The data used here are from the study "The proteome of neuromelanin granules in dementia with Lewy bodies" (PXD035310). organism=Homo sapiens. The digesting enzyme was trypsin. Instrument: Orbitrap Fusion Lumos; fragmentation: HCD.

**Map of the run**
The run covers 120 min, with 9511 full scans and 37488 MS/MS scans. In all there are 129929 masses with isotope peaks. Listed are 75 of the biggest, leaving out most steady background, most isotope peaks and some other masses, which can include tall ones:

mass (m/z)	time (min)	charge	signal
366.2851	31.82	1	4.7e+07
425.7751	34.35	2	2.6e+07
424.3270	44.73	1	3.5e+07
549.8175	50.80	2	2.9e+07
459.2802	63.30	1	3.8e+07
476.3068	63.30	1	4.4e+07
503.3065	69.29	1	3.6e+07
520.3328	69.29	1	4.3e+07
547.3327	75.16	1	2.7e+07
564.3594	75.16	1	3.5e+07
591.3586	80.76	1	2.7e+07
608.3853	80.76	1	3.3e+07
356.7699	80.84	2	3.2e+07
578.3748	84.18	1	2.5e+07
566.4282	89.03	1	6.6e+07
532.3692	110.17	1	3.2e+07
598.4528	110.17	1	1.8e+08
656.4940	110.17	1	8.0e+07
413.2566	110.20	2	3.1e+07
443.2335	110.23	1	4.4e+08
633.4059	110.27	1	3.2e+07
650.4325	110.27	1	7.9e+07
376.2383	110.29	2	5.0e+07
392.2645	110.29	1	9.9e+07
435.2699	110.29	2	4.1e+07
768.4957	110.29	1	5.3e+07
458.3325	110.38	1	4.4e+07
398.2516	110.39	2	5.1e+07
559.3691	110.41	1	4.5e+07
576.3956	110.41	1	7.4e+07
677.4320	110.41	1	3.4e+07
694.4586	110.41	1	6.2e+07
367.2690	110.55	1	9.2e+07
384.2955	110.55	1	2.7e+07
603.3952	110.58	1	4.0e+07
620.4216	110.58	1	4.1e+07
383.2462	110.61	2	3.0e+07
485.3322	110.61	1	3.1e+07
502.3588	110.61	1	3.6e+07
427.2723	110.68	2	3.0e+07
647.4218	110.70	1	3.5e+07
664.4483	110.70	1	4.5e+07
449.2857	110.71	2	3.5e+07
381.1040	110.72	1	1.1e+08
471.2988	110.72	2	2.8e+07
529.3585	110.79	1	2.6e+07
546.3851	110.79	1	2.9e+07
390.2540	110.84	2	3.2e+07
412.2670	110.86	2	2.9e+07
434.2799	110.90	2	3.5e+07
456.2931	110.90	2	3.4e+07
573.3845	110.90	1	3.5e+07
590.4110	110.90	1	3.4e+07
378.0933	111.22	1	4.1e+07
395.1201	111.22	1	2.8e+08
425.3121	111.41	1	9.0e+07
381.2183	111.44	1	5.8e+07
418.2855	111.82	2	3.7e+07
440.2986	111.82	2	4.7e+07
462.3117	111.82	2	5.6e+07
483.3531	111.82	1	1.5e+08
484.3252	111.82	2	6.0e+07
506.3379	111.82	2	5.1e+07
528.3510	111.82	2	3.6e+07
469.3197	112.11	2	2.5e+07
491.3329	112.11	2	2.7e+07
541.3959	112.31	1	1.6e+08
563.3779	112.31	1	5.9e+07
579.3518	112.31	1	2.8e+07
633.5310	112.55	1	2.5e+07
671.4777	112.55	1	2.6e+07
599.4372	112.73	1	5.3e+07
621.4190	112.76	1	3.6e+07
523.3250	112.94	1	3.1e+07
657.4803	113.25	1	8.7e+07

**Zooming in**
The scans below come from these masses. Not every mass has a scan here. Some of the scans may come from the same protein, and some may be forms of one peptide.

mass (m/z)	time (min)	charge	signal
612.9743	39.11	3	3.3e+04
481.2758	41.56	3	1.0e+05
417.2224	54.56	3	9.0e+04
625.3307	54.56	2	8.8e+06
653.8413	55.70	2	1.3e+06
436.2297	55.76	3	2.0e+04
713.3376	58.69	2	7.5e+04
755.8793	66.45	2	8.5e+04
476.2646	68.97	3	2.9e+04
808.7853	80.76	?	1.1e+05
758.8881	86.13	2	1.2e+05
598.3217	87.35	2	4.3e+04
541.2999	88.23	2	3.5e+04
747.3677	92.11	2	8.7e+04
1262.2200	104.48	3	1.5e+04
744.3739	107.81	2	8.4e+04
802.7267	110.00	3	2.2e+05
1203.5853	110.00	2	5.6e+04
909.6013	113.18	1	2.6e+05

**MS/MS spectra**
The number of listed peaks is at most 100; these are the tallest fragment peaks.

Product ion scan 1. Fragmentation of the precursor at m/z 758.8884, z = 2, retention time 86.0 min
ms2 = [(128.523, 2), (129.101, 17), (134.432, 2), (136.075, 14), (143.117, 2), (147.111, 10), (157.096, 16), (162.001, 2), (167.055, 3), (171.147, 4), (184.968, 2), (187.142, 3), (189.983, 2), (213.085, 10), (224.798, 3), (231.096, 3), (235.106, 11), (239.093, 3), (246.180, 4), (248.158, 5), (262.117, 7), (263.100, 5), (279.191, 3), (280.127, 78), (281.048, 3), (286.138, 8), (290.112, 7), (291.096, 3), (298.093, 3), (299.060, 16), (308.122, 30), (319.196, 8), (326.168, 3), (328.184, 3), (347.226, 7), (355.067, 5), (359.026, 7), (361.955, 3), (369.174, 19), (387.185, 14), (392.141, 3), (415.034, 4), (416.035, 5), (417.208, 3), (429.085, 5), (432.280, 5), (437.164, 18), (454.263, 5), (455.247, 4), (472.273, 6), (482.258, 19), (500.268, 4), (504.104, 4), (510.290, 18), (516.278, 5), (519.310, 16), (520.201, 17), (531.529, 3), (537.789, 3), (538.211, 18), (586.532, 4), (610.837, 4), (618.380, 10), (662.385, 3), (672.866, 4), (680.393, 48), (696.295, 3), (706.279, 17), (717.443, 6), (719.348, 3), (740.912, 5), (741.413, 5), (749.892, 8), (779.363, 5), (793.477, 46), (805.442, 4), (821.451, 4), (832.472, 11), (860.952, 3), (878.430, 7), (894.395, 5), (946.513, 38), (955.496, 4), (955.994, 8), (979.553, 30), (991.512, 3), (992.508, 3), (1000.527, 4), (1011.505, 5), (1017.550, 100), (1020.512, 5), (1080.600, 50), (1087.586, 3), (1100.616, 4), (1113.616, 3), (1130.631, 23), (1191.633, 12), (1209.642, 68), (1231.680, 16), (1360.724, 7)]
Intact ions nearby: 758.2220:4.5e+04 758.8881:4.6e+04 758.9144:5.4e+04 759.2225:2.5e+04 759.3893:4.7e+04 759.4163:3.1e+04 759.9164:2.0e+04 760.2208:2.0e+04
Proposed sequence: [+57.0215]-SYETWIGIYTVK (confidence 70%)
From: Mammalian ependymin-related protein 1 (EPDR1, Q9UM22), if the peptide is right
Ion assignments: a2 at 280.127, y10 at 1209.642, y9 at 1080.600, y6 at 680.393, y7 at 793.477, y8 at 979.553, b2 at 308.122, b3 at 437.164, y4 at 510.290, b4 at 538.211, b4-H2O at 520.201, y1-H2O at 129.101, b5-H2O at 706.279, immonium Y at 136.075, y10-H2O at 1191.633, ET-H2O internal at 213.085, y1 at 147.111, b2-H2O at 290.112, y3 at 347.226, b7 at 894.395, y2 at 246.180, y6-H2O at 662.385, ET internal at 231.096

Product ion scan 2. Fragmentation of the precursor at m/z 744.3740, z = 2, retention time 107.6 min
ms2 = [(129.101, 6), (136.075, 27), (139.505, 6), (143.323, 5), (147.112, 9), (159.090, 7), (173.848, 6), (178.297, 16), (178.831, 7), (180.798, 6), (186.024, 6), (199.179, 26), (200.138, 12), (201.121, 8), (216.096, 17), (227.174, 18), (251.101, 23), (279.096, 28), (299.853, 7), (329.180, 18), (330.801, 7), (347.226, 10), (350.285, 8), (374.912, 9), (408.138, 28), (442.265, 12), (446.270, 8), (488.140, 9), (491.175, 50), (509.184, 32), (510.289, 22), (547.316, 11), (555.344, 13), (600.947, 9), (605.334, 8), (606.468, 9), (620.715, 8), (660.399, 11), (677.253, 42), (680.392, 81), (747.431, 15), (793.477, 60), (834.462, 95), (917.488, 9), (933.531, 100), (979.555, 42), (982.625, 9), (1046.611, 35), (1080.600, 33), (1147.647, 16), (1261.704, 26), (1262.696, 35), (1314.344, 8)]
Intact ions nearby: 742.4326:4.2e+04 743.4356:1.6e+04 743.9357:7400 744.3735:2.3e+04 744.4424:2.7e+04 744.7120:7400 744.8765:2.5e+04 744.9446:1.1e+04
Proposed sequence: [+27.9949]-SYETWIGIYTVK (confidence 85%)
From: Mammalian ependymin-related protein 1 (EPDR1, Q9UM22)
Ion assignments: y6 at 680.392, y7 at 793.477, b4-H2O at 491.175, b5-H2O at 677.253, y8 at 979.555, y9 at 1080.600, b4 at 509.184, b3 at 408.138, b2 at 279.096, immonium Y at 136.075, a2 at 251.101, y4 at 510.289, y3 at 347.226, y1 at 147.112, TV internal at 201.121, immonium W at 159.090, y1-H2O at 129.101

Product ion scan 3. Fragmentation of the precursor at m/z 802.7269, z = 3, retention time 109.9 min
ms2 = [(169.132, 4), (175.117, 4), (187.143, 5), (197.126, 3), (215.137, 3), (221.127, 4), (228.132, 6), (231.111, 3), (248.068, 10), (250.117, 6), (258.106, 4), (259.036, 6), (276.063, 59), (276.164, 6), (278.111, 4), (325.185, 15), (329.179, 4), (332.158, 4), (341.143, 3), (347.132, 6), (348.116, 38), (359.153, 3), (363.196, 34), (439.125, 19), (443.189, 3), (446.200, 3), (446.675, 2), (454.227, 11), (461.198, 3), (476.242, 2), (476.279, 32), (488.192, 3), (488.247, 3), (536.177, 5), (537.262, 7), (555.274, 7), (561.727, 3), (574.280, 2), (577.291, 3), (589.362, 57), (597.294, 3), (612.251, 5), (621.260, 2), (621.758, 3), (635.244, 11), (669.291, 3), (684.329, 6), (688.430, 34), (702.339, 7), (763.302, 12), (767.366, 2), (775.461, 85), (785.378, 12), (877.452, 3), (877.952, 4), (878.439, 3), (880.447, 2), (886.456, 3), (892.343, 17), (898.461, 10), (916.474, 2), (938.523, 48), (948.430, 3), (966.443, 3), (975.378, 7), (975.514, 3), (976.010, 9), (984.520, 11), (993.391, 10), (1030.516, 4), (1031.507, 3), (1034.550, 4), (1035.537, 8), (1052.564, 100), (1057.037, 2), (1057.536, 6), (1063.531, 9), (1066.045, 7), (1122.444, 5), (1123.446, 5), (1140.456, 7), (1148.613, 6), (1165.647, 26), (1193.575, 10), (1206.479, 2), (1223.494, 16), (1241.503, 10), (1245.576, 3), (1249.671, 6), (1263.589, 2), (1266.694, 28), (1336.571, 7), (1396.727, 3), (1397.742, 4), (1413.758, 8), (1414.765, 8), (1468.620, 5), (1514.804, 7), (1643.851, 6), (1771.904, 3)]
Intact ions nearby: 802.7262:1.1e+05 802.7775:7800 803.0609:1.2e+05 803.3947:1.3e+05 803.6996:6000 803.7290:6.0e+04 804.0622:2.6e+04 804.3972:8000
Proposed sequence: DC[+57.0215]YPVQETFTINYSVILSTR (confidence 99%)
From: Mammalian ependymin-related protein 1 (EPDR1, Q9UM22)
Ion assignments: y9 at 1052.564, y7 at 775.461, b2 at 276.063, y5 at 589.362, y8 at 938.523, y3 at 363.196, y6 at 688.430, y4 at 476.279, y11 at 1266.694, y10 at 1165.647, b3 at 439.125, b7 at 892.343, b10-H2O at 1223.494, PVQ internal at 325.185, b6 at 763.302, PVQE internal at 454.227, y17(2+) at 984.520, b5 at 635.244, b8 at 993.391, b10 at 1241.503, a2 at 248.068, y17-NH3(2+) at 976.010, y9-NH3 at 1035.537, y12 isotope at 1414.765, y12 at 1413.758, y18(2+) at 1066.045, b9 at 1140.456, b8-H2O at 975.378, y13 at 1514.804, PVQETF internal at 702.339, PVQET internal at 555.274, b11-H2O at 1336.571, y10-NH3 at 1148.613, NY-CO internal at 250.117, y2 at 276.164, y18-NH3(2+) at 1057.536, y11-NH3 at 1249.671, VQ internal at 228.132, y14 at 1643.851, b9-H2O isotope at 1123.446, b4 at 536.177, b9-H2O at 1122.444, TI-CO internal at 187.143, b12 at 1468.620, NY internal at 278.111, PV-CO internal at 169.132, QE internal at 258.106, TIN internal at 329.179, y15-NH3(2+) at 877.952, y1 at 175.117, y12-NH3 isotope at 1397.742, y9-H2O at 1034.550, y12-NH3 at 1396.727, PV internal at 197.126, TI internal at 215.137, y17-H2O(2+) at 975.514, y15 at 1771.904, YPVQ internal at 488.247, y15-H2O(2+) at 877.452, y15(2+) at 886.456, QET internal at 359.153, QET-H2O internal at 341.143, y18-H2O(2+) at 1057.037

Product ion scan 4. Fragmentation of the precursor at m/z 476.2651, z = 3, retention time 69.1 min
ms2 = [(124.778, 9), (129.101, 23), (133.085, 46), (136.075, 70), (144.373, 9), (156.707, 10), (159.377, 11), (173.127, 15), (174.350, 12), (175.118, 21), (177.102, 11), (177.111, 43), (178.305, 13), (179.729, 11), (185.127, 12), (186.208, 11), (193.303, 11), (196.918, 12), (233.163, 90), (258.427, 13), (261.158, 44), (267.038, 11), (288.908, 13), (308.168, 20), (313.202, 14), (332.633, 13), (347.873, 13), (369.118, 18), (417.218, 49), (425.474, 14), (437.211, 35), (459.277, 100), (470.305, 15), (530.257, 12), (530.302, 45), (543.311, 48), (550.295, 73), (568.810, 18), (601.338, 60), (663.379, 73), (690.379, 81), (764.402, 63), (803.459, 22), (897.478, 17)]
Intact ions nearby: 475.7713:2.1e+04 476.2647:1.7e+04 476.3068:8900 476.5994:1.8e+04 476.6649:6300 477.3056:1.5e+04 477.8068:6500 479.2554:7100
Proposed sequence: H[+57.0215]LEIIYAINQR (confidence 45%) / [+57.0215]-HLEIIYAINQR (confidence 20%)
Localization is not certain.
From: Glycogen phosphorylase, brain form (PYGB, P11216), if the peptide is right
Ion assignments, assuming the first: b4 at 550.295, b5 at 663.379, immonium Y at 136.075, y6 at 764.402, y5 at 601.338, y3 at 417.218, y4 at 530.302, b3 at 437.211, y1 at 175.118, b2 at 308.168, b7 at 897.478

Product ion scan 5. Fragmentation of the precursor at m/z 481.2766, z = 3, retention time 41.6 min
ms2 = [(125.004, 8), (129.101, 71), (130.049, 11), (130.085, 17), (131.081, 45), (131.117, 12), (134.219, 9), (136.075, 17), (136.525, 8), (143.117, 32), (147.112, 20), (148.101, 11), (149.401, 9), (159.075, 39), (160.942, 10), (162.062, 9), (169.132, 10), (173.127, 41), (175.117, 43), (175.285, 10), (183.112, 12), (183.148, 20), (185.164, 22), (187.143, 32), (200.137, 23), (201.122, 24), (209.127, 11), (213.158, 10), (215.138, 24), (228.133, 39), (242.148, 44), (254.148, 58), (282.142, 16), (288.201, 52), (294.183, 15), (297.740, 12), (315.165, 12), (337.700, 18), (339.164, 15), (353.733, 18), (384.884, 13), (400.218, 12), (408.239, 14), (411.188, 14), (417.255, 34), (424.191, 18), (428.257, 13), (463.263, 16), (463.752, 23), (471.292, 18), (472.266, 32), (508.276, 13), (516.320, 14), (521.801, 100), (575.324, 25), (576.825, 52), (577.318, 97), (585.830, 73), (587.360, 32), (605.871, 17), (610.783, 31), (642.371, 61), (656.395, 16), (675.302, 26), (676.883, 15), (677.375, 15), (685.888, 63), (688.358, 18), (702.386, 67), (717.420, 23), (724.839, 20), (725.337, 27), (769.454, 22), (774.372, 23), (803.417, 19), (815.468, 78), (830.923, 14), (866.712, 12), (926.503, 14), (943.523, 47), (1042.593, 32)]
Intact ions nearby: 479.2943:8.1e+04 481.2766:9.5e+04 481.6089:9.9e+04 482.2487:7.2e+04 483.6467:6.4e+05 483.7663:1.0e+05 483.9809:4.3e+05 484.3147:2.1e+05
Proposed sequence: ASLQVQLDAVNKR (confidence 99%)
From: Tripartite motif-containing protein 2 (TRIM2, Q9C040)
Ion assignments: y9(2+) at 521.801, y10-NH3(2+) at 577.318, y7 at 815.468, y10(2+) at 585.830, y6 at 702.386, y12(2+) at 685.888, y11(2+) at 642.371, b3-H2O at 254.148, y10-H2O(2+) at 576.825, y8 at 943.523, a2 at 131.081, LQ internal at 242.148, y1 at 175.117, SL-CO internal at 173.127, QV internal at 228.133, b2 at 159.075, y3 at 417.255, y9 at 1042.593, y5 at 587.360, y8(2+) at 472.266, SL internal at 201.122, y8-NH3(2+) at 463.752, QV-CO internal at 200.137, y8-H2O(2+) at 463.263, y12-H2O(2+) at 676.883, y12-NH3(2+) at 677.375, y5(2+) at 294.183, y7(2+) at 408.239, y4 at 516.320, SL-H2O internal at 183.112, b4 at 400.218

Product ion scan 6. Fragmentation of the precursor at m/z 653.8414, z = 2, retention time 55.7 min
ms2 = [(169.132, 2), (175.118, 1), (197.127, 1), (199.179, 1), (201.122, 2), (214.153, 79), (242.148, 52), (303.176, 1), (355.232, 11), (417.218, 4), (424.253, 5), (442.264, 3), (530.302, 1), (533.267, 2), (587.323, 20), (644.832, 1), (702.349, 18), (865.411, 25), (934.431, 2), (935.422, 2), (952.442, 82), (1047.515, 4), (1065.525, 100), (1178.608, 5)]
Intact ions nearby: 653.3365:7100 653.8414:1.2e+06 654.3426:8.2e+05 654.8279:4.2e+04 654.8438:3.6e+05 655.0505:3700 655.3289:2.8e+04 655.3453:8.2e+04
Proposed sequence: [+57.0215]-ALLSYDGLNQR (confidence 80%)
From: Mammalian ependymin-related protein 1 (EPDR1, Q9UM22), if the peptide is right
Ion assignments: y9 at 1065.525, y8 at 952.442, a2 at 214.153, b2 at 242.148, y7 at 865.411, y5 at 587.323, y6 at 702.349, b3 at 355.232, b4-H2O at 424.253, y10 at 1178.608, y9-H2O at 1047.515, y3 at 417.218, b4 at 442.264, y8-NH3 at 935.422, y8-H2O at 934.431, LS internal at 201.122, y9(2+) at 533.267, y1 at 175.118, y2 at 303.176, precursor-H2O(2+) at 644.832, y4 at 530.302

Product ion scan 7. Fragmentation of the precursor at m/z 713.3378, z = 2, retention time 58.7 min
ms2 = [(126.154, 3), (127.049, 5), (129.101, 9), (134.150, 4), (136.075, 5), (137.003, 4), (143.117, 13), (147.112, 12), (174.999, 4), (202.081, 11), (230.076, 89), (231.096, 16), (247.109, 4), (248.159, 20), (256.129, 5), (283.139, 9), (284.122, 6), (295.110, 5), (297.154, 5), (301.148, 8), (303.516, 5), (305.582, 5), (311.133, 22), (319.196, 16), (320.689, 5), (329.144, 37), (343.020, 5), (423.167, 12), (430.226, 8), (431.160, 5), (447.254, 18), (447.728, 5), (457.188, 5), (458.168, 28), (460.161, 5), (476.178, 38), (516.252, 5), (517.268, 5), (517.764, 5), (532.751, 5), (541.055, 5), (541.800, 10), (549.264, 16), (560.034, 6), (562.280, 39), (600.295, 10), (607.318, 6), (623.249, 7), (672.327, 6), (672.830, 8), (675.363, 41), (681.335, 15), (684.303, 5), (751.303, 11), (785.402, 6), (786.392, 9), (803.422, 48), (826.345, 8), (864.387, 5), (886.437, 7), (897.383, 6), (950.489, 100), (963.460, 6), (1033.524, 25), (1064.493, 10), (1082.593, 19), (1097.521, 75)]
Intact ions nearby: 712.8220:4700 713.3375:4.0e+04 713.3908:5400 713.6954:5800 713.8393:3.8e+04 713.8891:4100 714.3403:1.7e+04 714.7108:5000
Proposed sequence: [+57.0215]-DGVM[+15.9949]FQIDQATK (confidence 65%) / D[+57.0215]GVM[+15.9949]FQIDQATK (confidence 10%)
Localization is not certain.
From: Mammalian ependymin-related protein 1 (EPDR1, Q9UM22), if the peptide is right
Ion assignments, assuming the first: y8 at 950.489, b2 at 230.076, y9 at 1097.521, y7 at 803.422, y6 at 675.363, y5 at 562.280, b4 at 476.178, b3 at 329.144, b4-H2O at 458.168, y9-CH4SO at 1033.524, b3-H2O at 311.133, y2 at 248.159, y4 at 447.254, y3 at 319.196, y9(2+) at 549.264, precursor-CH4SO(2+) at 681.335, M[+15.9949]FQ internal at 423.167, y1 at 147.112, b6 at 751.303, a2 at 202.081, y1-H2O at 129.101, y7-NH3 at 786.392, a3 at 301.148, y4-NH3 at 430.226, b5 at 623.249, b7 at 864.387, y9-CH4SO(2+) isotope at 517.764, y9-CH4SO(2+) at 517.268, M[+15.9949]F internal at 295.110, VM[+15.9949] internal at 247.109

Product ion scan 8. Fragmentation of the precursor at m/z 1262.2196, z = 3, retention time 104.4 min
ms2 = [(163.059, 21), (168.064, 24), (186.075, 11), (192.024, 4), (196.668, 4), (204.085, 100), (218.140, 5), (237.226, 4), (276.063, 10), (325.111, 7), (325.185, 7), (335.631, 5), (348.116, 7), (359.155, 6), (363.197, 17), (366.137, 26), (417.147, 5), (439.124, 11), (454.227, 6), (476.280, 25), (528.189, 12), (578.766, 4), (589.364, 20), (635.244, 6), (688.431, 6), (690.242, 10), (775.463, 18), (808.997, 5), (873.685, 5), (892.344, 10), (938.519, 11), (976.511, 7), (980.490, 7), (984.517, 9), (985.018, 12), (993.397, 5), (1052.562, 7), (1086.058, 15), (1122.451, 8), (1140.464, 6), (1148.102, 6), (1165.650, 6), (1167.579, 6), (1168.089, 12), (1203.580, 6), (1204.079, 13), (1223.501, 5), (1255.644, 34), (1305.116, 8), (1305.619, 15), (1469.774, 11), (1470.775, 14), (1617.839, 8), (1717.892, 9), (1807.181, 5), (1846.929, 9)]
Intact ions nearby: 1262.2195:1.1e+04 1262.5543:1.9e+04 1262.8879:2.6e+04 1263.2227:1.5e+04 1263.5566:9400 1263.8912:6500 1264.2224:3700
Proposed sequence: DC[+57.0215]YPVQETFTIN[+1378.4757]YSVILSTR (confidence 90%)
From: Mammalian ependymin-related protein 1 (EPDR1, Q9UM22)
Ion assignments: HexNAc at 204.085, HexHexNAc at 366.137, y4 at 476.280, HexNAc-2H2O at 168.064, y5 at 589.364, y7 at 775.463, y3 at 363.197, Y1(2+) isotope at 1305.619, Y0(2+) isotope at 1204.079, Hex2HexNAc at 528.189, y17(2+) isotope at 985.018, HexNAc-H2O at 186.075, b3 at 439.124, y8 at 938.519, b2 at 276.063, b7 at 892.344, y17(2+) at 984.517, b9-H2O at 1122.451, Y1(2+) at 1305.116, PVQ internal at 325.185, y9 at 1052.562, Y0(2+) at 1203.580, b9 at 1140.464, b5 at 635.244, PVQE internal at 454.227, y6 at 688.431, y10 at 1165.650, QET internal at 359.155, b10-H2O at 1223.501, b8 at 993.397

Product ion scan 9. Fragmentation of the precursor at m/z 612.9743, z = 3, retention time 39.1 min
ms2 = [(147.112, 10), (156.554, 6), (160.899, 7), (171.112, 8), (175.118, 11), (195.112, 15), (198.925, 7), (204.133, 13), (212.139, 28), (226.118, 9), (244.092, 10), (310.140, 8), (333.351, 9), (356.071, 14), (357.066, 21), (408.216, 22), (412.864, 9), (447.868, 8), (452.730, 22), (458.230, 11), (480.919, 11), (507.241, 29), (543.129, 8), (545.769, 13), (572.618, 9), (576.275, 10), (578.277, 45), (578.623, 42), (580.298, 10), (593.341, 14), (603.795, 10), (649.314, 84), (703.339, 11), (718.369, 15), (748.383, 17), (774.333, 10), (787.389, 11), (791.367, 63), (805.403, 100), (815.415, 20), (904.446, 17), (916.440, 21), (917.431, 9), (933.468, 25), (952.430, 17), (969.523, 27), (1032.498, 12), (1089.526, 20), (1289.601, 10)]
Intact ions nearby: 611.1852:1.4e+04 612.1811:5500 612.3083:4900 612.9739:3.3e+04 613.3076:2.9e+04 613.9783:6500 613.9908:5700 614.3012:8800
Proposed sequence: NKGEFTNLQGVAASTN[+0.9840]GK (confidence 95%)
From: Tripartite motif-containing protein 2 (TRIM2, Q9C040)
Ion assignments: y9 at 805.403, y7 at 649.314, b7 at 791.367, y6 at 578.277, y5 at 507.241, y10 at 933.468, b8(2+) at 452.730, y10-NH3 at 916.440, b10 at 1089.526, b8 at 904.446, y8 at 748.383, y2 at 204.133, b9 at 1032.498, y10-H2O(2+) at 458.230, y9-H2O at 787.389, y1 at 147.112, b5 at 576.275, b7-NH3 at 774.333, b2-NH3 at 226.118, VA internal at 171.112

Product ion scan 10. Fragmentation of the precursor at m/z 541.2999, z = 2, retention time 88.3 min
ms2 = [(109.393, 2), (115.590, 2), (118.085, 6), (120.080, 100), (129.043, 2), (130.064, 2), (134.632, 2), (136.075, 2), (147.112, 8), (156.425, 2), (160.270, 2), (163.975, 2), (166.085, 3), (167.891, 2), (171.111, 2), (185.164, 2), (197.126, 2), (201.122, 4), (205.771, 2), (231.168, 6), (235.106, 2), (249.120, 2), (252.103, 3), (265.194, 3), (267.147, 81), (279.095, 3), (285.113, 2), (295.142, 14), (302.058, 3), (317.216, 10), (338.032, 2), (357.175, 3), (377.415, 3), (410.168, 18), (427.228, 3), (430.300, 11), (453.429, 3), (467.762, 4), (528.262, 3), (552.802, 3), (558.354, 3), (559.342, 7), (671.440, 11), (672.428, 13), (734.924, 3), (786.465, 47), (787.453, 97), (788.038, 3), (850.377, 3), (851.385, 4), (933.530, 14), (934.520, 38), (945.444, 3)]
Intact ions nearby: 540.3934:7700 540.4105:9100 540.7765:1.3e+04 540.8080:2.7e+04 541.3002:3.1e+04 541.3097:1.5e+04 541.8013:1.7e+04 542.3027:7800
Proposed sequence: FFDIQ[+0.9840]LGIK (confidence 99%)
From: Mammalian ependymin-related protein 1 (EPDR1, Q9UM22)
Ion assignments: immonium F at 120.080, y7 at 787.453, a2 at 267.147, y8 at 934.520, b3 at 410.168, b2 at 295.142, y6 at 672.428, y4 at 430.300, y3 at 317.216, y1 at 147.112, y5 at 559.342, y8(2+) at 467.762, LG internal at 171.111

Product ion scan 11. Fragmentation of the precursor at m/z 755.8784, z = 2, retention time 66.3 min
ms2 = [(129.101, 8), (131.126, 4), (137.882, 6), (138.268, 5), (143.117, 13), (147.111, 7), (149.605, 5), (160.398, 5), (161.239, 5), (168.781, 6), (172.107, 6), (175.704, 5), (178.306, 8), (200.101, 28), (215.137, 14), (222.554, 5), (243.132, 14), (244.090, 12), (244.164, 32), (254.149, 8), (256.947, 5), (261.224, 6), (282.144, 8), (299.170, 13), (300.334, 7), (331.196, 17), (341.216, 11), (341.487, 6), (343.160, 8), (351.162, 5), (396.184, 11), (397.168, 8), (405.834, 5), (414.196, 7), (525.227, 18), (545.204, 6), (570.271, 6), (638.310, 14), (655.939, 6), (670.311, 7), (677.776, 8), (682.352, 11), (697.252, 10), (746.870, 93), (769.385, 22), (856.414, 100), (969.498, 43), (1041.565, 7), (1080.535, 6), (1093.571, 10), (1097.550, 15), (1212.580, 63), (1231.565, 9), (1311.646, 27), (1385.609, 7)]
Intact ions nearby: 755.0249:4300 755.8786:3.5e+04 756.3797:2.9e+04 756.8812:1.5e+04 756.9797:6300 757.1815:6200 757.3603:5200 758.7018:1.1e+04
Proposed sequence: QAVDQISSGFFSPK (confidence 99%)
From: Glycogen phosphorylase, brain form (PYGB, P11216)
Ion assignments: y8 at 856.414, precursor-H2O(2+) at 746.870, y11 at 1212.580, y9 at 969.498, y2 at 244.164, b2 at 200.101, y12 at 1311.646, y7 at 769.385, b5-NH3 at 525.227, y3 at 331.196, y10 at 1097.550, b6-NH3 at 638.310, b3 at 299.170, DQ internal at 244.090, b4-H2O at 396.184, y6 at 682.352, b4-NH3 at 397.168, VDQ internal at 343.160, b3-NH3 at 282.144, y1-H2O at 129.101, y1 at 147.111, b4 at 414.196, y10-NH3 at 1080.535, a2 at 172.107

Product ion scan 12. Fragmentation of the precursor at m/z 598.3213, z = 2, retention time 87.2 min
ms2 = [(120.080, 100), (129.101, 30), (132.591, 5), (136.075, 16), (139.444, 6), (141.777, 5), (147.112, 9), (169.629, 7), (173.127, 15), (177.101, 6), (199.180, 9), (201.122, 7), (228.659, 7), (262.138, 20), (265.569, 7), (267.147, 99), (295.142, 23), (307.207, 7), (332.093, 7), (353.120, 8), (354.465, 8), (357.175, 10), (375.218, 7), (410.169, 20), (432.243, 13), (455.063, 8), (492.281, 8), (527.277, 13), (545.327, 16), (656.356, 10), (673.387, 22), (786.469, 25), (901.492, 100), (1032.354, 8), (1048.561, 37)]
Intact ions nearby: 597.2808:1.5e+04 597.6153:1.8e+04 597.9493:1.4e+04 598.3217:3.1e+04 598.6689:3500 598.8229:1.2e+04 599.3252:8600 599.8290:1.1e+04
Against scan 10, this peptide measures about 114.04 Da heavier. Shared peaks include that scan's b2 and b3. Moved by the same mass: scan 10's y5 to 673.387 (y6 here), y6 to 786.469 (y7 here), y7 to 901.492 (y8 here), y8 to 1048.561 (y9 here).
Proposed sequence: FFDIQLGIKD (confidence 99%)
From: Mammalian ependymin-related protein 1 (EPDR1, Q9UM22)
Ion assignments: y8 at 901.492, immonium F at 120.080, a2 at 267.147, y9 at 1048.561, y7 at 786.469, b2 at 295.142, y6 at 673.387, y2 at 262.138, b3 at 410.169, y5 at 545.327, y4 at 432.243, DIQ internal at 357.175, y6-NH3 at 656.356, y3 at 375.218

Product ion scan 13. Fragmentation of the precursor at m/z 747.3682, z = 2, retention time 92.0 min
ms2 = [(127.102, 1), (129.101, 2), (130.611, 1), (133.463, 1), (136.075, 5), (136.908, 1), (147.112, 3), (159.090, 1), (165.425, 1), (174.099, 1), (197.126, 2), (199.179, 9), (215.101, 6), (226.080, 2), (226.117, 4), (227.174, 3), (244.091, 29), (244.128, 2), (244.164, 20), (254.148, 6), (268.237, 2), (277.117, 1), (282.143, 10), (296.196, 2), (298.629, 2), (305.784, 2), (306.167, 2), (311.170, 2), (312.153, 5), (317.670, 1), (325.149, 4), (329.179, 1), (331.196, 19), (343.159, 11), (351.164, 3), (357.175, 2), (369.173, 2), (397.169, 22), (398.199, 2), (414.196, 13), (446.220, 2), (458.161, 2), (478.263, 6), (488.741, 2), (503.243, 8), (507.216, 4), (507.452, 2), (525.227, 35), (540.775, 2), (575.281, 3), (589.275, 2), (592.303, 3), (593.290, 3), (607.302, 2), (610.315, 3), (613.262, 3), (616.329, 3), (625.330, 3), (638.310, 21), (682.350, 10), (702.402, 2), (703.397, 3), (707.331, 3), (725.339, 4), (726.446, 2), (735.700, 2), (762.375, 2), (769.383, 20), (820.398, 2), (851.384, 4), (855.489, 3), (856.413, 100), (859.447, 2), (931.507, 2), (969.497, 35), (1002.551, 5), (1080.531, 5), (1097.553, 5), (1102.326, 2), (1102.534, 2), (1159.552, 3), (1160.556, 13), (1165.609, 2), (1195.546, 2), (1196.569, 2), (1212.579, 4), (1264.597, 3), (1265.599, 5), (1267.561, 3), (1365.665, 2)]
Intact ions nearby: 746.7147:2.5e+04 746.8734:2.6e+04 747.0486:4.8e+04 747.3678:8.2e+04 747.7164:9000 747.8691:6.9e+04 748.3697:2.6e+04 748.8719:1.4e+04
Compared with scan 11, this peptide measures about 17.02 Da lighter. Shared peaks include that scan's y2, y3, y6, y7, y8, y9, y10 and y11. Moved by the same mass: scan 11's b3 to 282.143, b4 to 397.169.
Proposed sequence: [-17.0265]-QAVDQISSGFFSPK (confidence 99%)
From: Glycogen phosphorylase, brain form (PYGB, P11216)
Ion assignments: y8 at 856.413, y9 at 969.497, b5 at 525.227, DQ internal at 244.091, b4 at 397.169, b6 at 638.310, y7 at 769.383, y2 at 244.164, y3 at 331.196, AVDQ internal at 414.196, VDQ internal at 343.159, y6 at 682.350, b3 at 282.143, VD internal at 215.101, a3 at 254.148, y4 at 478.263, y10-NH3 at 1080.531, y10 at 1097.553, b5-H2O at 507.216, y11 at 1212.579, b9-H2O at 851.384, b7 at 725.339, b7-H2O at 707.331, y1 at 147.112, a6 at 610.315, y5 at 625.330, QIS-H2O internal at 311.170, a4 at 369.173, y13-NH3 at 1365.665, y1-H2O at 129.101, DQI internal at 357.175, y11-NH3 at 1195.546, QIS internal at 329.179

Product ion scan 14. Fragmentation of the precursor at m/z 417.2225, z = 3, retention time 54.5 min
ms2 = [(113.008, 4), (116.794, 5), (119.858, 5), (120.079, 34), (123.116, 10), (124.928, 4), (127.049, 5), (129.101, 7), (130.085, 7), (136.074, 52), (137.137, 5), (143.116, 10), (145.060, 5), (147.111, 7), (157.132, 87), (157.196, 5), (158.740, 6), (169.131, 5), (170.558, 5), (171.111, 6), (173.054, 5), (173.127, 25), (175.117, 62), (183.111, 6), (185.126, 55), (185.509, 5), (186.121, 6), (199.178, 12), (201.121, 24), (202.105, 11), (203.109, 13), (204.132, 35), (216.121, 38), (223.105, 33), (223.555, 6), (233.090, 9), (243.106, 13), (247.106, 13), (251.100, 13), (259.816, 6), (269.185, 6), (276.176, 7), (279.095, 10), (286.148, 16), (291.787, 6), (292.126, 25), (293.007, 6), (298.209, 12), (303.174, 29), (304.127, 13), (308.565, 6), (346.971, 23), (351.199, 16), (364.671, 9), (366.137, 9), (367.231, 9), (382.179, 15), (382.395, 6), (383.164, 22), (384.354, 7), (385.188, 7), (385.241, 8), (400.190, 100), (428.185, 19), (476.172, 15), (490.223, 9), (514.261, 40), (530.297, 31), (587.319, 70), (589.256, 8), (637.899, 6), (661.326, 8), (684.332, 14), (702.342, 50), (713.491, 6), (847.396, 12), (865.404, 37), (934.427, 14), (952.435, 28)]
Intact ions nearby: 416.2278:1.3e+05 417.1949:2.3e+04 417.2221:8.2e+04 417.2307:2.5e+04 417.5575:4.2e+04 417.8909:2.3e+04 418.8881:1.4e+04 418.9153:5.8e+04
Proposed sequence: ALLSYDGLNQR (confidence 99%)
From: Mammalian ependymin-related protein 1 (EPDR1, Q9UM22)
Ion assignments: y3-NH3 at 400.190, a2 at 157.132, y5 at 587.319, y1 at 175.117, b2 at 185.126, immonium Y at 136.074, y6 at 702.342, y7 at 865.404, SY-CO internal at 223.105, y4 at 530.297, y2 at 303.174, y8 at 952.435, LS-CO internal at 173.127, LS internal at 201.121, y2-NH3 at 286.148, y6-H2O at 684.332, y8-H2O at 934.427, SY internal at 251.100, NQ internal at 243.106, y7-H2O at 847.396, b3 at 298.209, YD internal at 279.095, GL-CO internal at 143.116, SY-H2O internal at 233.090, b4-H2O at 367.231, b4 at 385.241, GL internal at 171.111, LS-H2O internal at 183.111, DG-CO internal at 145.060, DG internal at 173.054

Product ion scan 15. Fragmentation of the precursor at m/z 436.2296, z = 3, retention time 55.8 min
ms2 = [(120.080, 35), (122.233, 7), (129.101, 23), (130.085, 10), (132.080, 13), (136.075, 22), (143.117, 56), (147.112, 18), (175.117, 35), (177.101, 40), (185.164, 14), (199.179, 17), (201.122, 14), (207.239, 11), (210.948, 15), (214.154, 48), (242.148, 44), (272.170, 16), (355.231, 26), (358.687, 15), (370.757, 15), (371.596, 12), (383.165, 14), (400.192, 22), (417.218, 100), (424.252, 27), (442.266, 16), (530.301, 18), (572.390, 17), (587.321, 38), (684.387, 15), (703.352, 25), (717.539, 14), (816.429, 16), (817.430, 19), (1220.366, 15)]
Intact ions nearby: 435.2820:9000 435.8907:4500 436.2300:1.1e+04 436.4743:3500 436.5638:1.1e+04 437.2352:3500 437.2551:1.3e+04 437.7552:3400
Compared with scan 14, the neutral mass is about 57.02 Da heavier. Recurring here: scan 14's y1, y4 and y5. Moved by the same mass: scan 14's b2 to 242.148, b3 to 355.231, b4 to 442.266.
Proposed sequence: [+57.0215]-ALLSYDGLNQR (confidence 75%)
From: Mammalian ependymin-related protein 1 (EPDR1, Q9UM22), if the peptide is right
Ion assignments: y3 at 417.218, a2 at 214.154, b2 at 242.148, y5 at 587.321, y1 at 175.117, b4-H2O at 424.252, b3 at 355.231, immonium Y at 136.075, y3-NH3 at 400.192, y4 at 530.301, b4 at 442.266, LS internal at 201.122

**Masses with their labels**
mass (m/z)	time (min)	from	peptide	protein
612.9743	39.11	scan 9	NKGEFTNLQGVAASTN[+0.9840]GK	TRIM2
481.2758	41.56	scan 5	ASLQVQLDAVNKR	TRIM2
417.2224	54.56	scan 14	ALLSYDGLNQR	EPDR1
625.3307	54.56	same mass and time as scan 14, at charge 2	ALLSYDGLNQR	EPDR1
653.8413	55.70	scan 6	[+57.0215]-ALLSYDGLNQR (uncertain)	EPDR1, if the peptide is right
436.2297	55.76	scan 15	[+57.0215]-ALLSYDGLNQR (uncertain)	EPDR1, if the peptide is right
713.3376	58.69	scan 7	[+57.0215]-DGVM[+15.9949]FQIDQATK (uncertain)	EPDR1, if the peptide is right
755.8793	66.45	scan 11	QAVDQISSGFFSPK	PYGB
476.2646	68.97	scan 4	H[+57.0215]LEIIYAINQR (only a guess)	PYGB, if the peptide is right
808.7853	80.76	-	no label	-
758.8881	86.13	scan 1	[+57.0215]-SYETWIGIYTVK (uncertain)	EPDR1, if the peptide is right
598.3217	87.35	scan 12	FFDIQLGIKD	EPDR1
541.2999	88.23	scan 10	FFDIQ[+0.9840]LGIK	EPDR1
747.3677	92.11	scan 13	[-17.0265]-QAVDQISSGFFSPK	PYGB
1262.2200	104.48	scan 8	DC[+57.0215]YPVQETFTIN[+1378.4757]YSVILSTR	EPDR1
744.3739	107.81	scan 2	[+27.9949]-SYETWIGIYTVK	EPDR1
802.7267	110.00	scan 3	DC[+57.0215]YPVQETFTINYSVILSTR	EPDR1
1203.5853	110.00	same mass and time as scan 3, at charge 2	DC[+57.0215]YPVQETFTINYSVILSTR	EPDR1
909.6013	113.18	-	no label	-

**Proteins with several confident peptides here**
- Scans 2, 3, 8, 10, 12 and 14: 5 peptides of Mammalian ependymin-related protein 1 (EPDR1, Q9UM22). These scans cover residues 65-75 and 159-200 of its 224 residues. Scans 1, 6, 7 and 15 may belong here too.
- Scans 5 and 9: 2 peptides of Tripartite motif-containing protein 2 (TRIM2, Q9C040). These scans cover residues 163-175 and 482-499 of its 744 residues.